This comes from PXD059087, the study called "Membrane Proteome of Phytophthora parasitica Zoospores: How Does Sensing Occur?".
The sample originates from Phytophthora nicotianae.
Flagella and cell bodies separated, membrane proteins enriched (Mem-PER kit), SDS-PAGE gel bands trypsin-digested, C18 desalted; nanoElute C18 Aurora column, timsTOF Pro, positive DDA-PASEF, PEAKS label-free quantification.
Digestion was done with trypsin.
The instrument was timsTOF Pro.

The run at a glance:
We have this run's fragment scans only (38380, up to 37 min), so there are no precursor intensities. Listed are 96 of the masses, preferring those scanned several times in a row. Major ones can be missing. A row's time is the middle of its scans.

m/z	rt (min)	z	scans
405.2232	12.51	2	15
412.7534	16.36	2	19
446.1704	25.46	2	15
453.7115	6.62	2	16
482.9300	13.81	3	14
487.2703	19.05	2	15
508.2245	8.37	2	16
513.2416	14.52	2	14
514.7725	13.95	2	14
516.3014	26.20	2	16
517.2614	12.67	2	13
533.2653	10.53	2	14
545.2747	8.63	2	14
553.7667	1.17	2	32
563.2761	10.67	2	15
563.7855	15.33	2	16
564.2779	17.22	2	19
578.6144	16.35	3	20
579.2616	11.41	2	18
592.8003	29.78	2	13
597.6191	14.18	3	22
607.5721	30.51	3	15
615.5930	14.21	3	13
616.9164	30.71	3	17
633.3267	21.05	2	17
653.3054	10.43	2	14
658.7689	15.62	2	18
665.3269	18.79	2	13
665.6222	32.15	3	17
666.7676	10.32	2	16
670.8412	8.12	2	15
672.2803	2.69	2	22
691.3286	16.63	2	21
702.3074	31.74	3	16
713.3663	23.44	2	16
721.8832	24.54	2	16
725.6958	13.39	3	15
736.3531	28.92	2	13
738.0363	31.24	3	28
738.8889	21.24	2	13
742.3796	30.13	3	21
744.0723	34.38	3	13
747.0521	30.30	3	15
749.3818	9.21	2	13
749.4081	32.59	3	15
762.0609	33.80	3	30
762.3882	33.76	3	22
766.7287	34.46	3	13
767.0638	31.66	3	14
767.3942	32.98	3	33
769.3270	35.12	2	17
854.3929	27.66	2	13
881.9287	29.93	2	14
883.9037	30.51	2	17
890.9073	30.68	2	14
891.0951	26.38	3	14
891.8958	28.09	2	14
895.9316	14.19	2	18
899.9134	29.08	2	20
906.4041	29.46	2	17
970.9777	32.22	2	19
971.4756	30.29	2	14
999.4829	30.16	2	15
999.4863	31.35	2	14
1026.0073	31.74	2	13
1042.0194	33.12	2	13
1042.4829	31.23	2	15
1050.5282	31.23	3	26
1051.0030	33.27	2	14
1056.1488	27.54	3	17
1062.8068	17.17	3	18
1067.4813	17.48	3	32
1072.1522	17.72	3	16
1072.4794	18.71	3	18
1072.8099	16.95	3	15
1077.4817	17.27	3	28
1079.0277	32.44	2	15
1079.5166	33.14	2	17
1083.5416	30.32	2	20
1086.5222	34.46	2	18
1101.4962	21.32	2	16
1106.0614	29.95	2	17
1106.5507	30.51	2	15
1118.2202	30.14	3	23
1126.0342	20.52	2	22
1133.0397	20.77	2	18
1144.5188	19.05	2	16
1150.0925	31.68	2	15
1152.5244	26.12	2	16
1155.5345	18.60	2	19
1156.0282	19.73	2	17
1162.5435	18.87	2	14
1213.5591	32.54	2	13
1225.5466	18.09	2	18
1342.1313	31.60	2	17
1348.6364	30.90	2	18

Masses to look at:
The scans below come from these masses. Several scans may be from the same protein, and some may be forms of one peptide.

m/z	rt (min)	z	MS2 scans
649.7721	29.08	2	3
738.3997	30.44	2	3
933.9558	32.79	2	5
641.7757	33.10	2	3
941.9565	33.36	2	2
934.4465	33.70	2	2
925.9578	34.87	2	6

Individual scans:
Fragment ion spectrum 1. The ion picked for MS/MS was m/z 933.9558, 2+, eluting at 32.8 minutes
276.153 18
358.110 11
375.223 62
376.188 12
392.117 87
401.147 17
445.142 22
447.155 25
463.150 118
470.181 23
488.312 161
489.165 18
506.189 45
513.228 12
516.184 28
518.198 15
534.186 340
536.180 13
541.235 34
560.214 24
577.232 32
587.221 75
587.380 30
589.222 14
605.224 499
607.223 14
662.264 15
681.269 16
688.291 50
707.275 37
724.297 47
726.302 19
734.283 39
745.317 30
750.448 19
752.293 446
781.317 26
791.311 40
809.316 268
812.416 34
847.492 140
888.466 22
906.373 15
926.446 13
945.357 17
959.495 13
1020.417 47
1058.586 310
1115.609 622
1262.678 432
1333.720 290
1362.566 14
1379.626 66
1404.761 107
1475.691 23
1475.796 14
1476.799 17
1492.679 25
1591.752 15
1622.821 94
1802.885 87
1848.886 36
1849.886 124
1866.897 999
Assignment: DEM(+15.99)AAAFGPNPYVIVEK (prob. 99%)
From: Uncharacterized protein (AM587_10004340, A0A0W8CW84)
Ions assigned: y2 = 276.15, y3 = 375.22, b3 = 392.12, b4-H2O = 445.14, b4 = 463.15, y4 = 488.31, a5 = 506.19, b5-H2O = 516.18, b5 = 534.19, a6 = 577.23, b6-H2O = 587.22, y5 = 587.38, b6 = 605.22, b7-CH4SO = 688.29, a7 = 724.30, b7-H2O = 734.28, b8-CH4SO = 745.32, y6 = 750.45, b7 = 752.29, a8 = 781.32, b8-H2O = 791.31, b8 = 809.32, y7 = 847.49, b9 = 906.37, b10 = 1020.42, y9 = 1058.59, y10 = 1115.61, y11 = 1262.68, y12 = 1333.72, b13-NH3 = 1362.57, y13 = 1404.76, y14 = 1475.80, y14 13C = 1476.80, b14 = 1492.68, b15 = 1591.75, y15 = 1622.82, precursor = 1866.90

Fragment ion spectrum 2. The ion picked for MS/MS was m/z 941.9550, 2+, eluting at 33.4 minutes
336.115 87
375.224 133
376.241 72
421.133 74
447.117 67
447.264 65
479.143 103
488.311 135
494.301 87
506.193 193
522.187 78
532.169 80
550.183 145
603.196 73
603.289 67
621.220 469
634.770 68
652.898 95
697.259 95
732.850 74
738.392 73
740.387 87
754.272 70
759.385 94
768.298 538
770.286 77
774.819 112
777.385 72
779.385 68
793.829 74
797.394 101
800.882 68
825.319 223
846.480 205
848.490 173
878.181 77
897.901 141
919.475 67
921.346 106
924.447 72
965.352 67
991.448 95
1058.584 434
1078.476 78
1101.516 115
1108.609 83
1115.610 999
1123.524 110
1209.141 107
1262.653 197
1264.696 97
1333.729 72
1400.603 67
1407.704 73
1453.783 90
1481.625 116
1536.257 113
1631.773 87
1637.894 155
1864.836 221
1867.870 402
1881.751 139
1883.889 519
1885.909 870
Against scan 1, the neutral mass is about 16.00 Da heavier. Shared peaks include scan 1's y3, y4, y9, y10, y11 and y12. Shifted by that mass: scan 1's b4 to 479.14, b5 to 550.18, b6 to 621.22, b7 to 768.30, b8 to 825.32.
Assignment: DEM(+31.99)AAAFGPNPYVIVEK (prob. 85%)
From: Uncharacterized protein (AM587_10004340, A0A0W8CW84)
Ions assigned: y3 = 375.22, b4 = 479.14, y4 = 488.31, a5 = 522.19, b5-H2O = 532.17, b5 = 550.18, b6-H2O = 603.20, b6 = 621.22, y14++ = 738.39, b7 = 768.30, b8 = 825.32, y9 = 1058.58, y10 = 1115.61, y11 = 1262.65, y12 = 1333.73

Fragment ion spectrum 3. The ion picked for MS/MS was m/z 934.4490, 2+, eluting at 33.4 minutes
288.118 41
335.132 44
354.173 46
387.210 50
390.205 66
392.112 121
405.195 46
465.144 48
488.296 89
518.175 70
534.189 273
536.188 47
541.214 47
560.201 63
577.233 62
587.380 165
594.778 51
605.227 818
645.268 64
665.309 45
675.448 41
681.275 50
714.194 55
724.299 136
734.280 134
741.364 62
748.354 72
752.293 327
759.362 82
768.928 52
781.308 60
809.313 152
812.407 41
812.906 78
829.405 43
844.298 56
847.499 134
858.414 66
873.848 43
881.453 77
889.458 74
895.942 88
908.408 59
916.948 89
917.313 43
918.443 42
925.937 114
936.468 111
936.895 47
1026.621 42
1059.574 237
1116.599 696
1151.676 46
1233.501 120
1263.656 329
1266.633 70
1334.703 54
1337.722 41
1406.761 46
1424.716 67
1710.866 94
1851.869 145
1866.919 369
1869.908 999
Compared with scan 1, the neutral mass is about 0.99 Da heavier. Shared peaks include that scan's b3, b5, b6, b7, b8, y5 and y7. Moved by the same mass: scan 1's y9 to 1059.57, y10 to 1116.60, y11 to 1263.66, y12 to 1334.70.
Assignment: DEM(+15.99)AAAFGPN(+0.98)PYVIVEK (prob. 95%)
From: Uncharacterized protein (AM587_10004340, A0A0W8CW84)
Ions assigned: b3 = 392.11, b5 = 534.19, a6 = 577.23, y5 = 587.38, b6 = 605.23, a7 = 724.30, b7-H2O = 734.28, b7 = 752.29, b8 = 809.31, y15++ = 812.41, y15++ 13C = 812.91, y7 = 847.50, precursor-NH3++ = 925.94, y9 = 1059.57, y10 = 1116.60, y11 = 1263.66, y12 = 1334.70

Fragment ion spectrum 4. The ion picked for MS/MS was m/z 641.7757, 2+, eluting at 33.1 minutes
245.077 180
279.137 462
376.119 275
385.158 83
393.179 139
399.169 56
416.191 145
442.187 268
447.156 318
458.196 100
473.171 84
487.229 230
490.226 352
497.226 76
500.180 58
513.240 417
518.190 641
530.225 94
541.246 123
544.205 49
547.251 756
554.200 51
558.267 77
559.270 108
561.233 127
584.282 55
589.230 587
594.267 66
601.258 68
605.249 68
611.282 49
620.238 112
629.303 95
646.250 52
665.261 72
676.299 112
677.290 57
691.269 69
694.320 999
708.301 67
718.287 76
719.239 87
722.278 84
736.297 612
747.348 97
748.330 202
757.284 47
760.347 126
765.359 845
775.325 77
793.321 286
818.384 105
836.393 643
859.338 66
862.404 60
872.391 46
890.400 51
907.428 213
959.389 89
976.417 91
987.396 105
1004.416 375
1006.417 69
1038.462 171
Assignment: DEMAAAFGPNPY (prob. 99%)
From: Uncharacterized protein (AM587_10004340, A0A0W8CW84)
Ions assigned: b2 = 245.08, y2 = 279.14, b3 = 376.12, y3 = 393.18, int. FGPN = 416.19, b4 = 447.16, y4 = 490.23, b5-H2O = 500.18, b5 = 518.19, y5-NH3 = 530.23, y5 = 547.25, a6 = 561.23, b6 = 589.23, y6-NH3 = 677.29, y6 = 694.32, a7 = 708.30, b7-H2O = 718.29, b7 = 736.30, y7-NH3 = 748.33, y7 = 765.36, b8 = 793.32, y8 = 836.39, y9-NH3 = 890.40, y9 = 907.43, a10 = 976.42, b10-NH3 = 987.40, b10 = 1004.42, y10 = 1038.46

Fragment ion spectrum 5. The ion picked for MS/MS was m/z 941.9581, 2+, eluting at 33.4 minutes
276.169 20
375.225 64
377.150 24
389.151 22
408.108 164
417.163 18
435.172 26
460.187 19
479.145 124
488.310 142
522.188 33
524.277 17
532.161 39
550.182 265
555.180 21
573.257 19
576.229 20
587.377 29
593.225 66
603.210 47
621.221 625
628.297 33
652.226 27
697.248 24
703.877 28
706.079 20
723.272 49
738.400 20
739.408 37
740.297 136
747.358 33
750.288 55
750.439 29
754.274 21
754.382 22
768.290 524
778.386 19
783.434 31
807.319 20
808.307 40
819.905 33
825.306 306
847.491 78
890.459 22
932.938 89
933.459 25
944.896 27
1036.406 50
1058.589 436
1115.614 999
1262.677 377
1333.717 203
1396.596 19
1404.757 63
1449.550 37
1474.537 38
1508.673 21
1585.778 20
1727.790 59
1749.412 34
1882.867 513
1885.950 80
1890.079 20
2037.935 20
Same precursor as scan 2 and at about the same time. The peaks in common include scan 2's b8, y3, y4, y9, y10, y11, y12 and y14++.
Assignment: DEM(+31.99)AAAFGPNPYVIVEK (prob. 90%)
From: Uncharacterized protein (AM587_10004340, A0A0W8CW84)
Ions assigned: y3 = 375.23, int. M(+31.99)AAA = 377.15, b3 = 408.11, b4 = 479.15, y4 = 488.31, a5 = 522.19, b5 = 550.18, y5 = 587.38, a6 = 593.23, b6-H2O = 603.21, b6 = 621.22, y14++ = 738.40, a7 = 740.30, y6 = 750.44, b7 = 768.29, y15++ = 819.91, b8 = 825.31, y7 = 847.49, precursor-H2O++ = 932.94, b10 = 1036.41, y9 = 1058.59, y10 = 1115.61, y11 = 1262.68, y12 = 1333.72, y13 = 1404.76, b14 = 1508.67

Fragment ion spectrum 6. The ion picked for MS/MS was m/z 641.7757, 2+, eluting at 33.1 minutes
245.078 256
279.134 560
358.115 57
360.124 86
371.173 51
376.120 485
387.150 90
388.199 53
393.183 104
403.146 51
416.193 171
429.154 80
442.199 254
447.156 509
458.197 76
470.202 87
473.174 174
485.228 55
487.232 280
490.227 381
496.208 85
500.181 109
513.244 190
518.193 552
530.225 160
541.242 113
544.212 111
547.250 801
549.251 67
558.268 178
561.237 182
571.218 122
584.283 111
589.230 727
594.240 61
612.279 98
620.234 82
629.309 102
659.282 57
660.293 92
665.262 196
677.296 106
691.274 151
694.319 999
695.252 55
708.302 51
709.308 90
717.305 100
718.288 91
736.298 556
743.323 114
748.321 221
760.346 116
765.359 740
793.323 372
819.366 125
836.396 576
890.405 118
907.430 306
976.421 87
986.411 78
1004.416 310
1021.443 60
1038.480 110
The same precursor as scan 4 and at about the same time. Recurring here: scan 4's y3, y4, y5, y6, y7, y8, y9 and y10.
Assignment: DEMAAAFGPNPY (prob. 99%)
From: Uncharacterized protein (AM587_10004340, A0A0W8CW84)
Ions assigned: b2 = 245.08, y2 = 279.13, b3 = 376.12, y3 = 393.18, int. FGPN = 416.19, b4 = 447.16, y4 = 490.23, b5-H2O = 500.18, b5 = 518.19, y5-NH3 = 530.23, y5 = 547.25, a6 = 561.24, b6-H2O = 571.22, b6 = 589.23, y6-NH3 = 677.30, y6 = 694.32, a7 = 708.30, b7-H2O = 718.29, b7 = 736.30, y7-NH3 = 748.32, y7 = 765.36, b8 = 793.32, y8-NH3 = 819.37, y8 = 836.40, y9-NH3 = 890.41, y9 = 907.43, a10 = 976.42, b10-H2O = 986.41, b10 = 1004.42, y10-NH3 = 1021.44, y10 = 1038.48

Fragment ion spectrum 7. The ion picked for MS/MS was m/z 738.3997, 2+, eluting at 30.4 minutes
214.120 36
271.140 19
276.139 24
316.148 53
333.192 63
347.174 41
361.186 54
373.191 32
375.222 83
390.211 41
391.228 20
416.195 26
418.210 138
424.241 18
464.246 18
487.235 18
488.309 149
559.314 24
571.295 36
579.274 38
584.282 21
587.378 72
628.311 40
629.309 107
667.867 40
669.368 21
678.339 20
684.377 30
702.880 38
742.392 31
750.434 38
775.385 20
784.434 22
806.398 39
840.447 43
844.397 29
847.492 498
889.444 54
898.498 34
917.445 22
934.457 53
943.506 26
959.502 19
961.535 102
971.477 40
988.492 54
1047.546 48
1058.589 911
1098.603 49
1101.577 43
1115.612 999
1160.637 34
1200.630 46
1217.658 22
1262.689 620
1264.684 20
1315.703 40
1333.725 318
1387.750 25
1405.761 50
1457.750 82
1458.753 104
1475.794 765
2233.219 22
Compared with scan 1, this peptide measures about 391.11 Da lighter. Shared peaks include that scan's y4, y5, y6, y7, y9, y10, y11 and y12. Shifted by that mass: that scan's b7 to 361.19 (b4 here), b8 to 418.21 (b5 here), b10 to 629.31 (b7 here), b14 to 1101.58 (b11 here), b15 to 1200.63 (b12 here).
Assignment: AAAFGPNPYVIVEK (prob. 99%)
From: Uncharacterized protein (AM587_10004340, A0A0W8CW84)
Ions assigned: b3 = 214.12, a4 = 333.19, int. AAFG = 347.17, b4 = 361.19, int. AFGP = 373.19, y3 = 375.22, int. FGPN = 416.20, b5 = 418.21, y4 = 488.31, y5 = 587.38, b7 = 629.31, int. PNPYVI = 684.38, y13++ = 702.88, y6 = 750.43, y7 = 847.49, y8 = 961.54, b10-NH3 = 971.48, b10 = 988.49, y9 = 1058.59, y10-NH3 = 1098.60, b11 = 1101.58, y10 = 1115.61, b12 = 1200.63, y11 = 1262.69, y12-H2O = 1315.70, y12 = 1333.73, y13-NH3 = 1387.75, precursor = 1475.79

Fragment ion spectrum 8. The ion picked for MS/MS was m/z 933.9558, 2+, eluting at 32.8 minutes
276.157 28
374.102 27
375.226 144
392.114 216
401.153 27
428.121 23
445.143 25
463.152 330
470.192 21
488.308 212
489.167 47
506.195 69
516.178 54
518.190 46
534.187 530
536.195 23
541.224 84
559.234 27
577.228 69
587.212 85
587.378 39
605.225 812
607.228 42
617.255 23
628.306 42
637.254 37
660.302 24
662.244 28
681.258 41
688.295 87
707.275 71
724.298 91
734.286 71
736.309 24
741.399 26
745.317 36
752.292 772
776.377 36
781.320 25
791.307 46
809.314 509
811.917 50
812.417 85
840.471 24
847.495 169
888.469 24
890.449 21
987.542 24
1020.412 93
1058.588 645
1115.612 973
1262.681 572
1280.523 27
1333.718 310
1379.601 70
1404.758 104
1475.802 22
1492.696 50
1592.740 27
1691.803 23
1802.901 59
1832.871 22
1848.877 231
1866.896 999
Same precursor as scan 1 and at about the same time. Shared peaks include that scan's y5, y7, y9, y10, y11, y12, y13 and y14.
Assignment: DEM(+15.99)AAAFGPNPYVIVEK (prob. 99%)
From: Uncharacterized protein (AM587_10004340, A0A0W8CW84)
Ions assigned: y2 = 276.16, b3-H2O = 374.10, y3 = 375.23, b3 = 392.11, b4-H2O = 445.14, b4 = 463.15, b5-CH4SO = 470.19, y4 = 488.31, a5 = 506.20, b5-H2O = 516.18, b5 = 534.19, b6-CH4SO = 541.22, a6 = 577.23, b6-H2O = 587.21, y5 = 587.38, b6 = 605.23, b7-CH4SO = 688.30, a7 = 724.30, b7-H2O = 734.29, b8-CH4SO = 745.32, b7 = 752.29, a8 = 781.32, b8-H2O = 791.31, b8 = 809.31, y15++ = 811.92, y15++ 13C = 812.42, y7 = 847.50, b10 = 1020.41, y9 = 1058.59, y10 = 1115.61, y11 = 1262.68, b12 = 1280.52, y12 = 1333.72, b13 = 1379.60, y13 = 1404.76, y14 = 1475.80, b14 = 1492.70, precursor = 1866.90

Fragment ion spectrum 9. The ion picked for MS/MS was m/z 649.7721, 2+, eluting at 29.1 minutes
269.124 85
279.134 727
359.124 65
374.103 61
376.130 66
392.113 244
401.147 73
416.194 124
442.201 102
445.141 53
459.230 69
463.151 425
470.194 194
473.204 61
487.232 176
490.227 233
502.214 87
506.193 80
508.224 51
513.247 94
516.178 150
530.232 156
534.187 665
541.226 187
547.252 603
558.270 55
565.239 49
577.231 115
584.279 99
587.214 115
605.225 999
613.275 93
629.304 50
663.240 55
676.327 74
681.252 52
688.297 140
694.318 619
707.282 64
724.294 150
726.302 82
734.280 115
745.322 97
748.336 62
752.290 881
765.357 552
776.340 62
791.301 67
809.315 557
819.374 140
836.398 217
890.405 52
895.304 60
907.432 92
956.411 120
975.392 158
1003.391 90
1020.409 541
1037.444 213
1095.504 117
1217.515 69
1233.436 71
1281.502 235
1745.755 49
Against scan 4, this peptide measures about 15.99 Da heavier. Shared peaks include that scan's y2, y4, y5, y6, y7, y8 and y9. Shifted by that mass: scan 4's b3 to 392.11, b4 to 463.15, b5 to 534.19, b6 to 605.23, b7 to 752.29.
Assignment: DEM(+15.99)AAAFGPNPY (prob. 99%)
From: Uncharacterized protein (AM587_10004340, A0A0W8CW84)
Ions assigned: int. GPN = 269.12, y2 = 279.13, b3-H2O = 374.10, b3 = 392.11, int. FGPN = 416.19, b4-H2O = 445.14, b4 = 463.15, y4-NH3 = 473.20, y4 = 490.23, a5 = 506.19, b5-H2O = 516.18, b5 = 534.19, b6-CH4SO = 541.23, y5 = 547.25, a6 = 577.23, b6-H2O = 587.21, b6 = 605.23, b7-CH4SO = 688.30, y6 = 694.32, a7 = 724.29, b7-H2O = 734.28, y7-NH3 = 748.34, b7 = 752.29, y7 = 765.36, b8-H2O = 791.30, b8 = 809.32, y8-NH3 = 819.37, y8 = 836.40, y9-NH3 = 890.41, y9 = 907.43, b10-CH4SO = 956.41, b10-NH3 = 1003.39, b10 = 1020.41, y10-NH3 = 1037.44

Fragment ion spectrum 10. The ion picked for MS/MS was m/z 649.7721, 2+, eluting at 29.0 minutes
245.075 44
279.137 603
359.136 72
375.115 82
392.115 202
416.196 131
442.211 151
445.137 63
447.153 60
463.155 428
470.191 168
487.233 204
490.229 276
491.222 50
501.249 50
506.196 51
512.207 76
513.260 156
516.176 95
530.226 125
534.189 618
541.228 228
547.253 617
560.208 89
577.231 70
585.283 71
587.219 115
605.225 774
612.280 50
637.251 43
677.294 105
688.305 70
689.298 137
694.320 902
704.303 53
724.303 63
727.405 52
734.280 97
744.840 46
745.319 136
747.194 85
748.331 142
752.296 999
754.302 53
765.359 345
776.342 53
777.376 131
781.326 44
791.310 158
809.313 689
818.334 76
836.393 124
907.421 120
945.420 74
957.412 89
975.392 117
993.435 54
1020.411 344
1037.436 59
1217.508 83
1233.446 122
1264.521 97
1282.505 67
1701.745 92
Same precursor as scan 9 and at about the same time. The peaks in common include that scan's b10, y2, y4, y5, y6, y7, y8 and y9.
Assignment: DEM(+15.99)AAAFGPNPY (prob. 99%)
From: Uncharacterized protein (AM587_10004340, A0A0W8CW84)
Ions assigned: b2 = 245.08, y2 = 279.14, b3 = 392.12, int. FGPN = 416.20, b4-H2O = 445.14, b4 = 463.16, b5-CH4SO = 470.19, y4 = 490.23, a5 = 506.20, b5-H2O = 516.18, y5-NH3 = 530.23, b5 = 534.19, b6-CH4SO = 541.23, y5 = 547.25, a6 = 577.23, b6-H2O = 587.22, b6 = 605.23, y6-NH3 = 677.29, y6 = 694.32, a7 = 724.30, b7-H2O = 734.28, b8-CH4SO = 745.32, y7-NH3 = 748.33, b7 = 752.30, y7 = 765.36, a8 = 781.33, b8-H2O = 791.31, b8 = 809.31, y8 = 836.39, y9 = 907.42, b10 = 1020.41, y10-NH3 = 1037.44

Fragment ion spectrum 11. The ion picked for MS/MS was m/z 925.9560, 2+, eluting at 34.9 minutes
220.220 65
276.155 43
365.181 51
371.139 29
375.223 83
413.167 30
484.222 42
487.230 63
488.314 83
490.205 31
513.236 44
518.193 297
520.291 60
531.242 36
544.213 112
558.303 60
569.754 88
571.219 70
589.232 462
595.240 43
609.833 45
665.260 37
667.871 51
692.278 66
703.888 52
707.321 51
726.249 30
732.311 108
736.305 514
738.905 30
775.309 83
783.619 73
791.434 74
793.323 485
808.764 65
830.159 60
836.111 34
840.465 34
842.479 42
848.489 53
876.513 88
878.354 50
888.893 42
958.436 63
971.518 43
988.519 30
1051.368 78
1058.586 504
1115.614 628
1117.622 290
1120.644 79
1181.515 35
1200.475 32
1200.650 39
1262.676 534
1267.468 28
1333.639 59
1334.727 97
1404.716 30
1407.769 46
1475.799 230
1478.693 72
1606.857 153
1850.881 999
Against scan 1, this peptide measures about 16.00 Da lighter. The peaks in common include that scan's y2, y3, y4, y9, y10, y11 and y14. Moved by the same mass: scan 1's b5 to 518.19, b6 to 589.23, b7 to 736.31, b8 to 793.32.
Assignment: DEMAAAFGPNPYVIVEK (prob. 99%)
From: Uncharacterized protein (AM587_10004340, A0A0W8CW84)
Ions assigned: y2 = 276.16, y3 = 375.22, y4 = 488.31, b5 = 518.19, y10++ = 558.30, b6-H2O = 571.22, b6 = 589.23, b7 = 736.31, b8-H2O = 775.31, b8 = 793.32, y9 = 1058.59, y10 = 1115.61, y11 = 1262.68, y14 = 1475.80, y15 = 1606.86

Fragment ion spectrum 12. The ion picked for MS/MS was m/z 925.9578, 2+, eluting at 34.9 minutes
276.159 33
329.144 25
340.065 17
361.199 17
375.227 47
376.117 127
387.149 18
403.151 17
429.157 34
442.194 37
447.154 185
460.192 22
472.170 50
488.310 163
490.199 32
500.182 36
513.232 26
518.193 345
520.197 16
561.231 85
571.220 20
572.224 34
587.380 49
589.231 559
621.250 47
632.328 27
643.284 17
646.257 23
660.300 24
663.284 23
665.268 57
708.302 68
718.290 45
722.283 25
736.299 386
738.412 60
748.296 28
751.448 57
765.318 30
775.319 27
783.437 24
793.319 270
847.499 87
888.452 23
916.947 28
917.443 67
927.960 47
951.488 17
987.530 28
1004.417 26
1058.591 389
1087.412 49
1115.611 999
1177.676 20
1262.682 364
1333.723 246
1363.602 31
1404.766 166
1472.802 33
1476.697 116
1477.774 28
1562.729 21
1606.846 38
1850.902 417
The same precursor as scan 11 and at about the same time. Recurring here: that scan's b8, y2, y3, y4, y9, y10, y11 and y15.
Assignment: DEMAAAFGPNPYVIVEK (prob. 99%)
From: Uncharacterized protein (AM587_10004340, A0A0W8CW84)
Ions assigned: y2 = 276.16, y3 = 375.23, b3 = 376.12, b4 = 447.15, y4 = 488.31, a5 = 490.20, b5-H2O = 500.18, b5 = 518.19, b6-H2O = 571.22, y5 = 587.38, b6 = 589.23, a7 = 708.30, b7-H2O = 718.29, b7 = 736.30, y14++ = 738.41, b8-H2O = 775.32, b8 = 793.32, y7 = 847.50, precursor-H2O++ = 916.95, precursor-NH3++ = 917.44, b10 = 1004.42, y9 = 1058.59, y10 = 1115.61, y11 = 1262.68, y12 = 1333.72, b13 = 1363.60, y13 = 1404.77, b14 = 1476.70, y15 = 1606.85, precursor = 1850.90

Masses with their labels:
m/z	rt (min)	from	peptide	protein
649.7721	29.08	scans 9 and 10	DEM(+15.99)AAAFGPNPY	Uncharacterized protein (A0A0W8CW84)
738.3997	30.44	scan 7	AAAFGPNPYVIVEK	Uncharacterized protein (A0A0W8CW84)
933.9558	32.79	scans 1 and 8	DEM(+15.99)AAAFGPNPYVIVEK	Uncharacterized protein (A0A0W8CW84)
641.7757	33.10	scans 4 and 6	DEMAAAFGPNPY	Uncharacterized protein (A0A0W8CW84)
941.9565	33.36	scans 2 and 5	DEM(+31.99)AAAFGPNPYVIVEK	Uncharacterized protein (A0A0W8CW84)
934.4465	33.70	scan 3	DEM(+15.99)AAAFGPN(+0.98)PYVIVEK	Uncharacterized protein (A0A0W8CW84)
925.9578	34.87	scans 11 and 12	DEMAAAFGPNPYVIVEK	Uncharacterized protein (A0A0W8CW84)

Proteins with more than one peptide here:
- Scans 1, 2, 3, 4, 5, 6, 7, 8, 9, 10, 11 and 12: 3 peptides of Uncharacterized protein (AM587_10004340, A0A0W8CW84). These scans cover residues 2688-2704 of its 3014 residues.